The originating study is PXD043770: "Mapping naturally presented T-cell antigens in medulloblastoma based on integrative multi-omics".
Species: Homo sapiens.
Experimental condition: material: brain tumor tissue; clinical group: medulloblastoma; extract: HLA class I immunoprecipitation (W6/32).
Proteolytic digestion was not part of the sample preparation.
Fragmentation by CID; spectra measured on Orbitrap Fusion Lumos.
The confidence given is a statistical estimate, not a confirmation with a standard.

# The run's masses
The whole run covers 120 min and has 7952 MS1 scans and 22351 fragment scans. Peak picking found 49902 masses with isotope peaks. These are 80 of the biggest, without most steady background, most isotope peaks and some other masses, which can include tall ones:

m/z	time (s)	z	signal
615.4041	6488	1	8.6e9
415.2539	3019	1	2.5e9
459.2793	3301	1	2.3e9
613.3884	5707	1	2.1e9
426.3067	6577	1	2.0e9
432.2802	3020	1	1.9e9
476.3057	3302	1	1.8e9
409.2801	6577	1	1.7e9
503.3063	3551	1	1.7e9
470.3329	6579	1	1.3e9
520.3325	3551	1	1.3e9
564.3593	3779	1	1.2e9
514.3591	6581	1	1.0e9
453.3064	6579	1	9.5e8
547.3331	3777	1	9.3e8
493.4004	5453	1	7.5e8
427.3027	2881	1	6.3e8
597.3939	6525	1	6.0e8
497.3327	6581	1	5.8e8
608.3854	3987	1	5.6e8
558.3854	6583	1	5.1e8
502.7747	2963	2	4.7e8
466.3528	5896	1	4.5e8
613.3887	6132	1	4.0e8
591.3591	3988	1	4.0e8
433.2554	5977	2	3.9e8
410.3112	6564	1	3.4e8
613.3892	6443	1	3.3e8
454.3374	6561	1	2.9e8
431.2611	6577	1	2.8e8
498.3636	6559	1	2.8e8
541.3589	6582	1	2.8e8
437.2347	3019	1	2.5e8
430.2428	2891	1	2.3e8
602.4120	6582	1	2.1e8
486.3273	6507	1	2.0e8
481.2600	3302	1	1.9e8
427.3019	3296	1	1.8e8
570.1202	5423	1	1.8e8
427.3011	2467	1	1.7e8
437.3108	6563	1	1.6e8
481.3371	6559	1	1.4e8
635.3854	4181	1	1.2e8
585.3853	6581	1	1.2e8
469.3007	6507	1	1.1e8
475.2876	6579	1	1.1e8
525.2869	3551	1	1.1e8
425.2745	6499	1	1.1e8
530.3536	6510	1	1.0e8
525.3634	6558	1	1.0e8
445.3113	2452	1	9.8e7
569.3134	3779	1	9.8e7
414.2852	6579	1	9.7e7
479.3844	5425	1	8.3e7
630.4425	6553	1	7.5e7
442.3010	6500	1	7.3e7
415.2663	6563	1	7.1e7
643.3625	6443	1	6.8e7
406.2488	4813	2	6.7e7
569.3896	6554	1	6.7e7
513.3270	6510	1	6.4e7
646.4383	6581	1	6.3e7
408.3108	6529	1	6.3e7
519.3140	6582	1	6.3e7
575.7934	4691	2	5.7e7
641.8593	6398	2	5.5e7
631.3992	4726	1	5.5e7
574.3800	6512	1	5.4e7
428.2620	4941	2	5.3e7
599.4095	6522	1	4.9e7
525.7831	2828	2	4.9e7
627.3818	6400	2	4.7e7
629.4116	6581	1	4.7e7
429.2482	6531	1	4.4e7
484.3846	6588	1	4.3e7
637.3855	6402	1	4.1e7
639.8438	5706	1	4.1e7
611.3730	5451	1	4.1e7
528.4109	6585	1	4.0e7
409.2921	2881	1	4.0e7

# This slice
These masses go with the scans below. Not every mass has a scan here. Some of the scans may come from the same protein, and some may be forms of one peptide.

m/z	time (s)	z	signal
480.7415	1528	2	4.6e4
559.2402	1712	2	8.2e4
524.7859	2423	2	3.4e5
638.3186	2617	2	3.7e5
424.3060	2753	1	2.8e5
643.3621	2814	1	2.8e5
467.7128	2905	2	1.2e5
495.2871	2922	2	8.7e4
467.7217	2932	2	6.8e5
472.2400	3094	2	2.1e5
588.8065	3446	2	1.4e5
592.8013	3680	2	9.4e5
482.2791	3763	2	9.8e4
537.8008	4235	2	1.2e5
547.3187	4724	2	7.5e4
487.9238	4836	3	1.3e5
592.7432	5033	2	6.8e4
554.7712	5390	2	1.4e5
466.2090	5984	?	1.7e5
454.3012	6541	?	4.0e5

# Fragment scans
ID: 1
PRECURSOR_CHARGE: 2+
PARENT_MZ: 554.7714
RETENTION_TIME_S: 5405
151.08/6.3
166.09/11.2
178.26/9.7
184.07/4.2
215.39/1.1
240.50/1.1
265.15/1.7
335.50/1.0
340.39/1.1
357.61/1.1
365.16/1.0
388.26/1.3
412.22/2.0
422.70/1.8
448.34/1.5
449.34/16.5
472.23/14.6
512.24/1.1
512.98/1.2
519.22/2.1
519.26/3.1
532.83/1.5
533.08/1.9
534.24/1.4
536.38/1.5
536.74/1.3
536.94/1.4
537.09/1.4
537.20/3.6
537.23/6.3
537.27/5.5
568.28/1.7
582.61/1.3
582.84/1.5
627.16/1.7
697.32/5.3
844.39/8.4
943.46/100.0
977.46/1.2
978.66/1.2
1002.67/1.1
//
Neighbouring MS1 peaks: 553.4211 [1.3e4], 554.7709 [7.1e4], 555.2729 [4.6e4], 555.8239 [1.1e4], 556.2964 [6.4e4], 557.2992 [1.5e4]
First choice: FPPPEEFVF, 99%
Source protein: Heterogeneous nuclear ribonucleoprotein U-like protein 2 (HNRNPUL2, Q1KMD3)
Matched peaks: 166.09 is y1+; 265.15 is y2+; 412.22 is y3+; 568.28 is b5+; 697.32 is b6+; 844.39 is b7+; 943.46 is b8+

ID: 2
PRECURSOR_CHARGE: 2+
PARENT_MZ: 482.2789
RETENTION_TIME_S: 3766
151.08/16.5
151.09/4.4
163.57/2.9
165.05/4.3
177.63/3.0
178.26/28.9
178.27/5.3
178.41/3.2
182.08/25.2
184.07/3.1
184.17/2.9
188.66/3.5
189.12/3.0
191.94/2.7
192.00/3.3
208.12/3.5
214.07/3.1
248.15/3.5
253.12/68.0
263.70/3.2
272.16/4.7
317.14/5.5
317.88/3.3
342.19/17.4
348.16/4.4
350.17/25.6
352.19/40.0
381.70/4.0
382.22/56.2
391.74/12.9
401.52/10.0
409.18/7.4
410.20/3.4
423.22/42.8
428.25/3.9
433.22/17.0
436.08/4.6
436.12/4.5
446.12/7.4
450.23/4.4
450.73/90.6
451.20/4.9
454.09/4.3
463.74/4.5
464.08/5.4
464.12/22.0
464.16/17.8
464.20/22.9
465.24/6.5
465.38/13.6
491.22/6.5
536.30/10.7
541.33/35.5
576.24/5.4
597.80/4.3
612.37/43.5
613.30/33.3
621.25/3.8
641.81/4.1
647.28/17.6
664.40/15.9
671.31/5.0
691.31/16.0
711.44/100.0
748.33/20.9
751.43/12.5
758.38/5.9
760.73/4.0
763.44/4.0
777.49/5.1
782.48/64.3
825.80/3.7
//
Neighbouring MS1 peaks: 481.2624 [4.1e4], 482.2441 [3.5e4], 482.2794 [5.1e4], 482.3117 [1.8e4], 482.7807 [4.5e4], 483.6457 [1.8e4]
First choice: IVSQIAVAY, 99%
Source protein: Cell division cycle protein 23 homolog (CDC23, Q9UJX2)
Matched peaks: 182.08 is y1+; 253.12 is y2+; 352.19 is y3+; 423.22 is y4+; 536.30 is y5+; 428.25 is b4+; 541.33 is b5+; 612.37 is b6+; 711.44 is b7+; 782.48 is b8+

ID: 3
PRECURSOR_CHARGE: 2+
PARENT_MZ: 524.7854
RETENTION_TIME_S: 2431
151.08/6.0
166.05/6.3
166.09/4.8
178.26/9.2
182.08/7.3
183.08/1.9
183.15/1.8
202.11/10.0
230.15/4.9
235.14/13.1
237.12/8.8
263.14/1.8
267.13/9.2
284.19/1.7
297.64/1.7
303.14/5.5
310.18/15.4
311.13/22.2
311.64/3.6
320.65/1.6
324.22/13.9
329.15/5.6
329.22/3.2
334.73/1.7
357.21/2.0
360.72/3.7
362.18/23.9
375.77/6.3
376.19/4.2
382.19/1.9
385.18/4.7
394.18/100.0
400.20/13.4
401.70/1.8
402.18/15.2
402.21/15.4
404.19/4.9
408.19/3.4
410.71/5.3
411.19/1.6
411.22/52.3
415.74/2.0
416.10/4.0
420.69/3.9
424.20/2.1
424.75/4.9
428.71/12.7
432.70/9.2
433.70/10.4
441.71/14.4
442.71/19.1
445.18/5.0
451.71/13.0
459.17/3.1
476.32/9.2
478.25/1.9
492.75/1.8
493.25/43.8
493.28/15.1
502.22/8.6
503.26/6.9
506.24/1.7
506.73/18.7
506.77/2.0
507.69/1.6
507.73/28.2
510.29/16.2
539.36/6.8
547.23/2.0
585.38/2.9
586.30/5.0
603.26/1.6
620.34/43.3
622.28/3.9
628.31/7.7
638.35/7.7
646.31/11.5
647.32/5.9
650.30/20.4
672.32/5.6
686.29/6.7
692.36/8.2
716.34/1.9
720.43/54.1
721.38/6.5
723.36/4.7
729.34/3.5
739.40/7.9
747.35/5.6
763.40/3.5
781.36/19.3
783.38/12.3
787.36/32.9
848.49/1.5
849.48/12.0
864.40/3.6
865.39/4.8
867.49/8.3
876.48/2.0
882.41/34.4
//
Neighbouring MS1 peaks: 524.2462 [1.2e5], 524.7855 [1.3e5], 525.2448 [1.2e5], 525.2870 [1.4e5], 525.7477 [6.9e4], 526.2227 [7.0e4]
First choice: EAQPIVTKY, 99%
Source protein: Heterogeneous nuclear ribonucleoprotein U-like protein 2 (HNRNPUL2, Q1KMD3)
Matched peaks: 182.08 is y1+; 310.18 is y2+; 411.22 is y3+; 510.29 is y4+; 720.43 is y6+; 360.72 is y6++; 848.49 is y7+; 424.75 is y7++; 329.15 is b3+; 638.35 is b6+; 739.40 is b7+; 867.49 is b8+; 415.74 is y7-H2O++; 183.08 is b2-H2O+; 311.13 is b3-H2O+; 408.19 is b4-H2O+; 620.34 is b6-H2O+; 849.48 is b8-H2O+; 329.22 is VTK internal; 539.36 is PIVTK internal
Probable co-eluting peptide: YVHM(ox)VTHF (2+), giving 166.09 is y1+; 263.14 is b2+; 303.14 is y2+; 400.20 is b3+; 404.19 is y3+; 503.26 is y4+; 547.23 is b4+; 650.30 is y5+; 747.35 is b6+; 787.36 is y6+

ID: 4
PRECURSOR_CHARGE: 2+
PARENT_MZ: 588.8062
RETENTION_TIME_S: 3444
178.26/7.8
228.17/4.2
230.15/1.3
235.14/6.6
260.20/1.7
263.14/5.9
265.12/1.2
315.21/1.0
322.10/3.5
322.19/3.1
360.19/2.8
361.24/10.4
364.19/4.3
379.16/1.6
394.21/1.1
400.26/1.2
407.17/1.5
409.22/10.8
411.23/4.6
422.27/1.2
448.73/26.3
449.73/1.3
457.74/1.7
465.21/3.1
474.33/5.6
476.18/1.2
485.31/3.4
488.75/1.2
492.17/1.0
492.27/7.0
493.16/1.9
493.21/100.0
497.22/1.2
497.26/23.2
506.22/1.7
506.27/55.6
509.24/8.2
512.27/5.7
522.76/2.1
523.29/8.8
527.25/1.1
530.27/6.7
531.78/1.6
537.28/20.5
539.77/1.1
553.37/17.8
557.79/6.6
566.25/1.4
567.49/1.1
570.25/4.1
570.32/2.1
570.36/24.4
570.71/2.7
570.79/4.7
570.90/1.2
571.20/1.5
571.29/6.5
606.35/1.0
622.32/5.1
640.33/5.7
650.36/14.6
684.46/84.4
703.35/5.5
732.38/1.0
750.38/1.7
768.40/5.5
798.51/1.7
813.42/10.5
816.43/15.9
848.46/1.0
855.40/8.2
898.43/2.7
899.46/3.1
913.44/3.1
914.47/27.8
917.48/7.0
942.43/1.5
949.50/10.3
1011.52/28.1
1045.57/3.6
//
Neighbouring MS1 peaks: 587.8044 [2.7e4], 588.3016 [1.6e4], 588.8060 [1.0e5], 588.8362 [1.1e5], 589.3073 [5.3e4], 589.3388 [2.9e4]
First choice: VYTYIQSRF, 99%
Source protein: Dual specificity tyrosine-phosphorylation-regulated kinase 4 (DYRK4, Q9NR20) (or a close relative)
Matched peaks: 322.19 is y2+; 409.22 is y3+; 537.28 is y4+; 650.36 is y5+; 813.42 is y6+; 914.47 is y7+; 457.74 is y7++; 263.14 is b2+; 364.19 is b3+; 527.25 is b4+; 640.33 is b5+; 768.40 is b6+; 1011.52 is b8+; 506.27 is b8++; 448.73 is y7-H2O++; 530.27 is y8-H2O++; 509.24 is b4-H2O+; 622.32 is b5-H2O+; 750.38 is b6-H2O+; 497.26 is b8-H2O++; 235.14 is a2+

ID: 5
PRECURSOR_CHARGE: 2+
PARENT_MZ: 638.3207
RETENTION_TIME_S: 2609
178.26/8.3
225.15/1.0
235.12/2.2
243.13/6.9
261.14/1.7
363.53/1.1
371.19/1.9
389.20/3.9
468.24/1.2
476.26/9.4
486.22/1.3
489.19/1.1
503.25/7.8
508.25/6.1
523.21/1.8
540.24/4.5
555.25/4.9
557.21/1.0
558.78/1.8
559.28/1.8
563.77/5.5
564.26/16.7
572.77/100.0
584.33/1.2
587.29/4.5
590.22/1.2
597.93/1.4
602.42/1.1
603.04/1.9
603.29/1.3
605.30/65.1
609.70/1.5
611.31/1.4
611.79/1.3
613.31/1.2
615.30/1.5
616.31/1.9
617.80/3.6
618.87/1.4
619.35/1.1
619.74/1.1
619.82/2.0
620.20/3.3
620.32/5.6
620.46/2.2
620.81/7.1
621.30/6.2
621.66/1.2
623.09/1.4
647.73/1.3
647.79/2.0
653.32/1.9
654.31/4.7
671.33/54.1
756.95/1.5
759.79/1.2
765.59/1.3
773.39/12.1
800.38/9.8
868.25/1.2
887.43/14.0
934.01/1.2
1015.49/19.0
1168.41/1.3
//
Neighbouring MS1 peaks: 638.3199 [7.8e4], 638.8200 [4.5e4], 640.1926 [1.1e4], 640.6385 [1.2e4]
First choice: HPQIEPANQEL, 99%
Source protein: Nucleoprotein TPR (TPR, P12270)
Matched peaks: 261.14 is y2+; 389.20 is y3+; 503.25 is y4+; 671.33 is y6+; 800.38 is y7+; 235.12 is b2+; 476.26 is b4+; 605.30 is b5+; 773.39 is b7+; 887.43 is b8+; 1015.49 is b9+; 508.25 is b9++; 572.77 is b10++; 243.13 is y2-H2O+; 371.19 is y3-H2O+; 486.22 is y4-NH3+; 653.32 is y6-H2O+; 654.31 is y6-NH3+; 587.29 is b5-H2O+; 563.77 is b10-H2O++; 564.26 is b10-NH3++; 468.24 is PQIE internal; 540.24 is PANQE internal

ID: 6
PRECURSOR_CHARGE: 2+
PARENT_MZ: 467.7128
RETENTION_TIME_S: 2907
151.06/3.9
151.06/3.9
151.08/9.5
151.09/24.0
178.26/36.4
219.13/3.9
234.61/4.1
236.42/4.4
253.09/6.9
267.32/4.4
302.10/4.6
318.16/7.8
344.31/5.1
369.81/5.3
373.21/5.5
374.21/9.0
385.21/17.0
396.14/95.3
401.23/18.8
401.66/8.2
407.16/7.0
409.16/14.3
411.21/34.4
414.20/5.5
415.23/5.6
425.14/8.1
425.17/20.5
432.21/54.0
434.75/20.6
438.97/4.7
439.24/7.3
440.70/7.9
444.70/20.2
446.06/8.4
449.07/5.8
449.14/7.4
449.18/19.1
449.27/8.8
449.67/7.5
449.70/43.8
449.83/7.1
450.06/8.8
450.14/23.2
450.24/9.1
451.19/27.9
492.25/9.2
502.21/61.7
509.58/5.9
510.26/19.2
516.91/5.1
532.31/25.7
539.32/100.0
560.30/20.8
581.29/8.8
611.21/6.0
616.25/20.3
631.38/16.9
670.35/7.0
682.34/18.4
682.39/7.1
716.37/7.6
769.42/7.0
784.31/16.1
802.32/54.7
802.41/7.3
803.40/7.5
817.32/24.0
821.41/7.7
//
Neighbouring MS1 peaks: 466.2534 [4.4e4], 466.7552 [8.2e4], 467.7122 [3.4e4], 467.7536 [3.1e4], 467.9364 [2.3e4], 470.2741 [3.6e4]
First choice: (pyro)-QPSTIATSM(ox), 90%
Source protein: Eukaryotic translation initiation factor 6 (EIF6, P56537)
Matched peaks: 253.09 is y2+; 425.17 is y4+; 510.26 is b5+; 581.29 is b6+; 682.34 is b7+; 407.16 is y4-H2O+; 492.25 is b5-H2O+

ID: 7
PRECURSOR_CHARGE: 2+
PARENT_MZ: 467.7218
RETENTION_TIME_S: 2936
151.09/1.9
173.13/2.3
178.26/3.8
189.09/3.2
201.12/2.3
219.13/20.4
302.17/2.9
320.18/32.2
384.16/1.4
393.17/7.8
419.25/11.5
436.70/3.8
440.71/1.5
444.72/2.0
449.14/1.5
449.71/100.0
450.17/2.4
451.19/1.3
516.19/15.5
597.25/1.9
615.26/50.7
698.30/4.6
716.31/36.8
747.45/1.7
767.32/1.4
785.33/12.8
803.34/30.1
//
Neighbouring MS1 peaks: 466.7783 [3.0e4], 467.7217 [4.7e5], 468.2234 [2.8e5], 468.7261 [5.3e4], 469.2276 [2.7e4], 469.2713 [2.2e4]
First choice: QEEEVTSL, 60%; or SPDSEVTSL, 25%
Different peptides fit this precursor.
Matched peaks (best match): 219.13 is y2+; 320.18 is y3+; 419.25 is y4+; 516.19 is b4+; 615.26 is b5+; 716.31 is b6+; 803.34 is b7+; 201.12 is y2-H2O+; 302.17 is y3-H2O+; 597.25 is b5-H2O+; 698.30 is b6-H2O+; 785.33 is b7-H2O+; 189.09 is TS internal

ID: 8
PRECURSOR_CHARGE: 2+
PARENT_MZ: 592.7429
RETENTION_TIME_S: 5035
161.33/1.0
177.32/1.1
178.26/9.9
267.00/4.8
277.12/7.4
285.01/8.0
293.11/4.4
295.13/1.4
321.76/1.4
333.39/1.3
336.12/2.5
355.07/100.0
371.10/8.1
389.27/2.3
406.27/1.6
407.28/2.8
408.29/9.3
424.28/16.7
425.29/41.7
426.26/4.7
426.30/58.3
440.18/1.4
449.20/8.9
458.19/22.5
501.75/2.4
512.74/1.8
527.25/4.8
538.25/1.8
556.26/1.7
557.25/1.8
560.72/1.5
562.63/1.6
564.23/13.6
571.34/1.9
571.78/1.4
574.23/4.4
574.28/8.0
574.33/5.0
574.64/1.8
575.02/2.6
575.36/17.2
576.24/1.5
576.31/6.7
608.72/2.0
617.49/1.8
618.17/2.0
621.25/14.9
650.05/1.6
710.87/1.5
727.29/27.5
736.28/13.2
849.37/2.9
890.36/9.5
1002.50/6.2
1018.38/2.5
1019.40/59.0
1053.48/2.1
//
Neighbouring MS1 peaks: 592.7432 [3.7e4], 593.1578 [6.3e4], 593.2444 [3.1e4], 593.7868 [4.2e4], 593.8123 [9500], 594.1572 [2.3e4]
First choice: DGYIDYYEF, 99%
Source protein: Dystonin (DST, Q03001) (or a close relative)
Matched peaks: 295.13 is y2+; 458.19 is y3+; 621.25 is y4+; 736.28 is y5+; 849.37 is y6+; 336.12 is b3+; 449.20 is b4+; 564.23 is b5+; 727.29 is b6+; 890.36 is b7+; 1019.40 is b8+; 277.12 is y2-H2O+; 440.18 is y3-H2O+

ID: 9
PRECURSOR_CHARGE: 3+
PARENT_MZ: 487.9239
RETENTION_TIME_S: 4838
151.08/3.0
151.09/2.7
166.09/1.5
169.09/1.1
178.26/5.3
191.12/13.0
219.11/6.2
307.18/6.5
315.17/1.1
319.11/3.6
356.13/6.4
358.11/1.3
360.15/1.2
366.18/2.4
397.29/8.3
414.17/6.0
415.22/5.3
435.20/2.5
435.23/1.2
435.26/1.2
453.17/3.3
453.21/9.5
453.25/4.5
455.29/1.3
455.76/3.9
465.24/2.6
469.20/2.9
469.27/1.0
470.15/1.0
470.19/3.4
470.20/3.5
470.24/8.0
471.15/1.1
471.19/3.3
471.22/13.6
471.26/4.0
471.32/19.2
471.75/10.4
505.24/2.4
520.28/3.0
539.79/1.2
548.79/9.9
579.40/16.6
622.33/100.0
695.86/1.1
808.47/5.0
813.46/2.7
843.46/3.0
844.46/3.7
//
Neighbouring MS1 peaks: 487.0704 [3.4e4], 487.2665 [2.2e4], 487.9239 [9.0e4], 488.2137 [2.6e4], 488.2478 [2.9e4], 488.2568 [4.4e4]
First choice: AFFEGPPFKFKF, 99%
Source protein: WD repeat-containing protein 1 (WDR1, O75083)
Matched peaks: 166.09 is y1+; 813.46 is y6+; 455.76 is y7++; 548.79 is y9++; 622.33 is y10++; 415.22 is y10+++; 695.86 is y11++; 219.11 is b2+; 366.18 is b3+; 539.79 is y9-H2O++; 191.12 is a2+

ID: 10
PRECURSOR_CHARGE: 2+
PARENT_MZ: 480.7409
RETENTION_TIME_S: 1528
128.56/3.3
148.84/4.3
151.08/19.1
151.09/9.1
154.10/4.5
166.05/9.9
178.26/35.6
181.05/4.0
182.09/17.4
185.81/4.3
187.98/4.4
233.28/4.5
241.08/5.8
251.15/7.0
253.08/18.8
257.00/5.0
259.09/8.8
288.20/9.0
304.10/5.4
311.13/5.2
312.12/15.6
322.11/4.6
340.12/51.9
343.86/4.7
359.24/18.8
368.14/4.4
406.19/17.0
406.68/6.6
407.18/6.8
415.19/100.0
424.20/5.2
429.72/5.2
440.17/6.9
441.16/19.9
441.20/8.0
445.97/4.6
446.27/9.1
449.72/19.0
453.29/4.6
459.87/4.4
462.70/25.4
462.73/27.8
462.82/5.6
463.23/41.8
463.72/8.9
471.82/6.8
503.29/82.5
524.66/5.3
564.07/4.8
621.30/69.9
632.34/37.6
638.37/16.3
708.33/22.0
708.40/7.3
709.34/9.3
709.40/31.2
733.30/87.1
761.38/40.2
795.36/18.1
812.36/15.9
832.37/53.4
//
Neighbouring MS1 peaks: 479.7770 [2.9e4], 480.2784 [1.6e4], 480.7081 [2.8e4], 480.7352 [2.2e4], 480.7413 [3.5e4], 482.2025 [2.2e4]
First choice: QAEEGSARL, 99%
Source protein: Protein LYRIC (MTDH, Q86UE4)
Matched peaks: 288.20 is y2+; 359.24 is y3+; 446.27 is y4+; 503.29 is y5+; 632.34 is y6+; 761.38 is y7+; 415.19 is b8++; 182.09 is b2-H2O+; 311.13 is b3-H2O+; 312.12 is b3-NH3+; 440.17 is b4-H2O+; 441.16 is b4-NH3+; 812.36 is b8-NH3+; 406.19 is b8-H2O++; 406.68 is b8-NH3++; 407.18 is b8-NH3++ isotope

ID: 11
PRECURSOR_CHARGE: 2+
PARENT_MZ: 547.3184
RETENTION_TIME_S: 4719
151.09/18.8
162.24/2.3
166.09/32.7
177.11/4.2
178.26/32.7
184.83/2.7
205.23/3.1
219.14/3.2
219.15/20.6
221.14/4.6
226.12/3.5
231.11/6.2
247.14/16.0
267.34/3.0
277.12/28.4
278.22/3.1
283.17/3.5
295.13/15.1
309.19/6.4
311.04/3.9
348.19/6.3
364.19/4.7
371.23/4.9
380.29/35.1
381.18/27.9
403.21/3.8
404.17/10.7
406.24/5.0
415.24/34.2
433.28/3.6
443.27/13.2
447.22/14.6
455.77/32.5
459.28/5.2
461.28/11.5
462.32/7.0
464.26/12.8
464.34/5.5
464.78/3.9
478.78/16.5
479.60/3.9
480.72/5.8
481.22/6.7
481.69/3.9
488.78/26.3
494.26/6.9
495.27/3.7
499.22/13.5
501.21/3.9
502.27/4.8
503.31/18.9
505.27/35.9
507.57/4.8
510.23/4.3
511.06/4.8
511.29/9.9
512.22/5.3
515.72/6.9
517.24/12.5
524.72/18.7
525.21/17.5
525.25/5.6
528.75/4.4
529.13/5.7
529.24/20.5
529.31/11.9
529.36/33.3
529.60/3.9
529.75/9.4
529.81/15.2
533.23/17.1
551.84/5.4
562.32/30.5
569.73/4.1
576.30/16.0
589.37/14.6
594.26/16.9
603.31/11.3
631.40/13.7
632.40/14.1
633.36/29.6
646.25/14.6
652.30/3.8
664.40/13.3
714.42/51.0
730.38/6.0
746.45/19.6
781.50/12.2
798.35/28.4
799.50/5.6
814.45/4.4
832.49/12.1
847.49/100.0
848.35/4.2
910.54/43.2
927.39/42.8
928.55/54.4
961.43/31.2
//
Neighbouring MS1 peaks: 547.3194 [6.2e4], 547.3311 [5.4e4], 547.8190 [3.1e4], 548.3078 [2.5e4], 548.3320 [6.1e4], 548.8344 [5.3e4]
First choice: VFTLKPLEF, 99%
Source protein: HLA class II histocompatibility antigen, DM alpha chain (HLA-DMA, P28067)
Matched peaks: 166.09 is y1+; 295.13 is y2+; 505.27 is y4+; 633.36 is y5+; 746.45 is y6+; 847.49 is y7+; 247.14 is b2+; 348.19 is b3+; 461.28 is b4+; 589.37 is b5+; 799.50 is b7+; 928.55 is b8+; 464.78 is b8++; 277.12 is y2-H2O+; 415.24 is y7-H2O++; 488.78 is y8-H2O++; 443.27 is b4-H2O+; 781.50 is b7-H2O+; 910.54 is b8-H2O+; 455.77 is b8-H2O++; 219.15 is a2+; 433.28 is a4+

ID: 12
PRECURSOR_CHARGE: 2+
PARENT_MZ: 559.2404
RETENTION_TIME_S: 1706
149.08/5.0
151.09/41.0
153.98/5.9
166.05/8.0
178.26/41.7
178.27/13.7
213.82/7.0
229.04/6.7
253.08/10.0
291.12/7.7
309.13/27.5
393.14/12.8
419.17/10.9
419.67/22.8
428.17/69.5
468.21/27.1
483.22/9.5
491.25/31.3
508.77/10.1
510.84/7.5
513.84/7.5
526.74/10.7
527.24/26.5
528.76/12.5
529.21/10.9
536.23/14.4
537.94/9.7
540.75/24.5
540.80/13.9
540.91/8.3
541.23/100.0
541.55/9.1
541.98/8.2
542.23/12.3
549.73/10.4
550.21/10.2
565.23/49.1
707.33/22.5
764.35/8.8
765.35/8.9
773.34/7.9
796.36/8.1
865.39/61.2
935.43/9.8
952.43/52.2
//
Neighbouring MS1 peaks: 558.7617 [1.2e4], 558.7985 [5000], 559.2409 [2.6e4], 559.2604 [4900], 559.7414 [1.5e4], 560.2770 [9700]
First choice: FPHGNPGGTSM(ox), 99%
Source protein: Zinc finger MIZ domain-containing protein 1 (ZMIZ1, Q9ULJ6)
Matched peaks: 166.05 is y1+; 253.08 is y2+; 565.23 is y6+; 707.33 is b7+; 764.35 is b8+; 865.39 is b9+; 952.43 is b10+; 393.14 is y4-H2O+; 428.17 is y9-H2O++; 536.23 is b5-NH3+; 468.21 is b10-NH3++; 527.24 is precursor-CH4SO++; 309.13 is HGN internal

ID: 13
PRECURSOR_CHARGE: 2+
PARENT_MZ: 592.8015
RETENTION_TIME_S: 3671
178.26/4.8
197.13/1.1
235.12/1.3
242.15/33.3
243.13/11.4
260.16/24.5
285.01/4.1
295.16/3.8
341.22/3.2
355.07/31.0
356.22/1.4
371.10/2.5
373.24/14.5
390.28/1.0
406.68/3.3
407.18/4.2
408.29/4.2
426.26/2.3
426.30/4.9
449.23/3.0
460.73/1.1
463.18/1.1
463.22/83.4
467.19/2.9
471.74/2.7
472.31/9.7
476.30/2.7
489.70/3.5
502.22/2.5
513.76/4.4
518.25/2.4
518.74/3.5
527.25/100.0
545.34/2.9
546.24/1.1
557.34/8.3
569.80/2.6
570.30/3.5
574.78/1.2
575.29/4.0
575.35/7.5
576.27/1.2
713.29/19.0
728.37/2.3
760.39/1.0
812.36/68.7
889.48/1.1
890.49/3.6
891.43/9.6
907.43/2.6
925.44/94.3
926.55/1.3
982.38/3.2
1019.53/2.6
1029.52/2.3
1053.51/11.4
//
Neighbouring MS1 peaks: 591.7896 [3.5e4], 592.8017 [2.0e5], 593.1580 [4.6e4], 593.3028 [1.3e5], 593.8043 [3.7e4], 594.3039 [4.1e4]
First choice: HPEYGEVIQL, 99%
Source protein: Eukaryotic translation initiation factor 1b (EIF1B, O60739) (or a close relative)
Matched peaks: 260.16 is y2+; 373.24 is y3+; 472.31 is y4+; 235.12 is b2+; 713.29 is b6+; 812.36 is b7+; 406.68 is b7++; 925.44 is b8+; 463.22 is b8++; 1053.51 is b9+; 527.25 is b9++; 242.15 is y2-H2O+; 243.13 is y2-NH3+; 356.22 is y3-NH3+; 1029.52 is y9-H2O+; 907.43 is b8-H2O+; 518.25 is b9-H2O++; 518.74 is b9-NH3++; 341.22 is VIQ internal

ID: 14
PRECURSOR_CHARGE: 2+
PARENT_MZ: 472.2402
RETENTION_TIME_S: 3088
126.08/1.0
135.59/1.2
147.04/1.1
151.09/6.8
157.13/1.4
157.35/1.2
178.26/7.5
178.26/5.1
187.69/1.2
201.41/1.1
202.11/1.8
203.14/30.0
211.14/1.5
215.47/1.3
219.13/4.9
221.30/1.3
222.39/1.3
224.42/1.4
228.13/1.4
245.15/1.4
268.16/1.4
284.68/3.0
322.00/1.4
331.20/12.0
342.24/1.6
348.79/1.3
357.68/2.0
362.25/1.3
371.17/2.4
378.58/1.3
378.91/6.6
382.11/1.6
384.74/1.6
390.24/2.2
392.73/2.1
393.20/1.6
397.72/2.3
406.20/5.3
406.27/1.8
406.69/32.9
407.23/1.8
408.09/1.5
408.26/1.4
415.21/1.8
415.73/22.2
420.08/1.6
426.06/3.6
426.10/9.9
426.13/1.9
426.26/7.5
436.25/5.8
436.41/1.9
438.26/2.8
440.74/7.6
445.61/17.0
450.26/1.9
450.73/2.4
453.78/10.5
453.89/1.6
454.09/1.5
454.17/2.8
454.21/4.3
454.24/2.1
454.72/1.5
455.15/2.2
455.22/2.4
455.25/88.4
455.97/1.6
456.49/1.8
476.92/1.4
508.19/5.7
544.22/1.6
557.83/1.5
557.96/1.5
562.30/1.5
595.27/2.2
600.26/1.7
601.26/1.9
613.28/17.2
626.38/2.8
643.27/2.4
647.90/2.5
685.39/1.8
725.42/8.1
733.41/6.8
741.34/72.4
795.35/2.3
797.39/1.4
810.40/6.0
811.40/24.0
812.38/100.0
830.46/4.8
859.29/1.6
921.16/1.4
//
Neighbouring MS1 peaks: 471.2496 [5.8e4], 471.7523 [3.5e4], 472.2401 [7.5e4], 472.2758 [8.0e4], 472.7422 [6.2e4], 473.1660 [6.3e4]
First choice: LPEDSAQAL, 99%
Source protein: [F-actin]-monooxygenase MICAL2 (MICAL2, O94851)
Matched peaks: 203.14 is y2+; 331.20 is y3+; 211.14 is b2+; 613.28 is b6+; 741.34 is b7+; 812.38 is b8+; 595.27 is b6-H2O+; 795.35 is b8-NH3+

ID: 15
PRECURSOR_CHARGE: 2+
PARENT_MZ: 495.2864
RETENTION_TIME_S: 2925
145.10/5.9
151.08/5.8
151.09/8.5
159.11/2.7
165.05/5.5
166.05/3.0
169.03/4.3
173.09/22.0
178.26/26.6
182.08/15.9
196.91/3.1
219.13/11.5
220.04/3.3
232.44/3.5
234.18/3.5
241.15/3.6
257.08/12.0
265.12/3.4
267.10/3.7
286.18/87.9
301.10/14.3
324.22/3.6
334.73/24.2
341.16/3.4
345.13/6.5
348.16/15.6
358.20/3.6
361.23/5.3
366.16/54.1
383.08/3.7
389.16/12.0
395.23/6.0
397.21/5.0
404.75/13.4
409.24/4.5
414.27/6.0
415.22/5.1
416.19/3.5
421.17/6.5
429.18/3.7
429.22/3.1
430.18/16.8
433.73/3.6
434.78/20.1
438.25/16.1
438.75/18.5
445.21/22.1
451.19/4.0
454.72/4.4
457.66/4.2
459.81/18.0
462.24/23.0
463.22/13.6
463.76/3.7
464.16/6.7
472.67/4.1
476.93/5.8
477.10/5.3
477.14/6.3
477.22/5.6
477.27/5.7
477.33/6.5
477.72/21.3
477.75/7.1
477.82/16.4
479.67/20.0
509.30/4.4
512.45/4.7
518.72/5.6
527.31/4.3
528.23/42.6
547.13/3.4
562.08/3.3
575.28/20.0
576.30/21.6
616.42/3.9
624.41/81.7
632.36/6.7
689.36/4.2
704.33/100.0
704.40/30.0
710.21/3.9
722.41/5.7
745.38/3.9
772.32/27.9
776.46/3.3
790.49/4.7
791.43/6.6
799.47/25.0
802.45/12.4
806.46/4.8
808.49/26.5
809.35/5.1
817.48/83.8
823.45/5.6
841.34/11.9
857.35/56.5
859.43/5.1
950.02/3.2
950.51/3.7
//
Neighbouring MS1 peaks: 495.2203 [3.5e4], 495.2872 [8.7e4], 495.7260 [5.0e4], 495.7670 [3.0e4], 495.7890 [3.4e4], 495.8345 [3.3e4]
First choice: TAIKPLPSY, 99%
Source protein: Putative RNA polymerase II subunit B1 CTD phosphatase RPAP2 (RPAP2, Q8IXW5)
Matched peaks: 182.08 is y1+; 366.16 is y3+; 576.30 is y5+; 704.40 is y6+; 817.48 is y7+; 409.24 is y7++; 173.09 is b2+; 286.18 is b3+; 414.27 is b4+; 624.41 is b6+; 361.23 is b7++; 808.49 is b8+; 404.75 is b8++; 348.16 is y3-H2O+; 799.47 is y7-H2O+; 790.49 is b8-H2O+; 145.10 is a2+; 395.23 is PLPS internal

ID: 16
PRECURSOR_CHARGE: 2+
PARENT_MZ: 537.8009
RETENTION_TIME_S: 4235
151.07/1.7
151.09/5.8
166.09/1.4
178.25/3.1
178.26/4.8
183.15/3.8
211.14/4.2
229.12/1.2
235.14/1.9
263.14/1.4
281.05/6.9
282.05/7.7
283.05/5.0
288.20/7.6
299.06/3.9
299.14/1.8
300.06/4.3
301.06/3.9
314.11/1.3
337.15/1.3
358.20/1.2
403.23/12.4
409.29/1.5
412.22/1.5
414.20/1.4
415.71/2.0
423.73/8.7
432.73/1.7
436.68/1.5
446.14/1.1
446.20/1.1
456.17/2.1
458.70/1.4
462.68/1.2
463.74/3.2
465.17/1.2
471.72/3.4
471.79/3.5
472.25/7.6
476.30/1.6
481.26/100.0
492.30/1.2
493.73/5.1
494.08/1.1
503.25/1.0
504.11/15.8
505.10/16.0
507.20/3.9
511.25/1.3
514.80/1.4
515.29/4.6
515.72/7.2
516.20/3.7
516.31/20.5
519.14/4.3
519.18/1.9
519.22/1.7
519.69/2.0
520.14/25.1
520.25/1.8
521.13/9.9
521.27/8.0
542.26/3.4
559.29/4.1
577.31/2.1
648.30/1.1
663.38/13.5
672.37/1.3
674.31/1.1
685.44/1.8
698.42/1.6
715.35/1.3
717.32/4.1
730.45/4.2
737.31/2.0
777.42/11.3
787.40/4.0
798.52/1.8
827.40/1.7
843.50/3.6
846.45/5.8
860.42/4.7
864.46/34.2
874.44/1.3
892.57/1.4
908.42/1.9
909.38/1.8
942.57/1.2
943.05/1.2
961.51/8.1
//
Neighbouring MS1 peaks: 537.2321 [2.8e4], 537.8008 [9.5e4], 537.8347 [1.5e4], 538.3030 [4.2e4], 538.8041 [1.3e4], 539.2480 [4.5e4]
First choice: LPSNFLDRL, 99%
Source protein: Protein EFR3 homolog B (EFR3B, Q9Y2G0)
Matched peaks: 288.20 is y2+; 403.23 is y3+; 516.31 is y4+; 663.38 is y5+; 777.42 is y6+; 864.46 is y7+; 432.73 is y7++; 961.51 is y8+; 481.26 is y8++; 211.14 is b2+; 412.22 is b4+; 559.29 is b5+; 672.37 is b6+; 787.40 is b7+; 472.25 is b8++; 846.45 is y7-H2O+; 423.73 is y7-H2O++; 542.26 is b5-NH3+; 463.74 is b8-NH3++; 183.15 is a2+; 229.12 is LD internal; 299.14 is PSN internal; 446.20 is PSNF internal; 674.31 is PSNFLD internal

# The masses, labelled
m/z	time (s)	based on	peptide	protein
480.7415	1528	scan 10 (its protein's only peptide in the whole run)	QAEEGSARL	MTDH (rests on one peptide)
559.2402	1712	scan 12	FPHGNPGGTSM(ox)	ZMIZ1
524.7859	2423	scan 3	EAQPIVTKY	HNRNPUL2
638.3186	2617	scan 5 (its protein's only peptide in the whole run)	HPQIEPANQEL	TPR (rests on one peptide)
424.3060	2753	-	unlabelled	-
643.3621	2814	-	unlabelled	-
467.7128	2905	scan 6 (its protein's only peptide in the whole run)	(pyro)-QPSTIATSM(ox)	EIF6 (rests on one peptide)
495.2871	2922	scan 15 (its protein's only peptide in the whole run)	TAIKPLPSY	RPAP2 (rests on one peptide)
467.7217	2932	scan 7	QEEEVTSL (uncertain)	-
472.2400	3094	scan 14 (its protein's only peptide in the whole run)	LPEDSAQAL	MICAL2 (rests on one peptide)
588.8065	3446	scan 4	VYTYIQSRF	DYRK4 (or a close relative)
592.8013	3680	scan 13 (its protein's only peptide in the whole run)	HPEYGEVIQL	EIF1B (or a close relative) (rests on one peptide)
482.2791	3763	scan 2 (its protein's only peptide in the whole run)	IVSQIAVAY	CDC23 (rests on one peptide)
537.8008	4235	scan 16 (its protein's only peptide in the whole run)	LPSNFLDRL	EFR3B (rests on one peptide)
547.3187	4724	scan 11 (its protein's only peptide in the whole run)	VFTLKPLEF	HLA-DMA (rests on one peptide)
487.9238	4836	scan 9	AFFEGPPFKFKF	WDR1
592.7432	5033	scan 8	DGYIDYYEF	DST (or a close relative)
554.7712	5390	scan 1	FPPPEEFVF	HNRNPUL2
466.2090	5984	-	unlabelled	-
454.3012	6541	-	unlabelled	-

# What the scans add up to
- Scans 1 and 3: 2 peptides of Heterogeneous nuclear ribonucleoprotein U-like protein 2 (HNRNPUL2, Q1KMD3). These scans cover residues 422-430 and 617-625 of its 747 residues.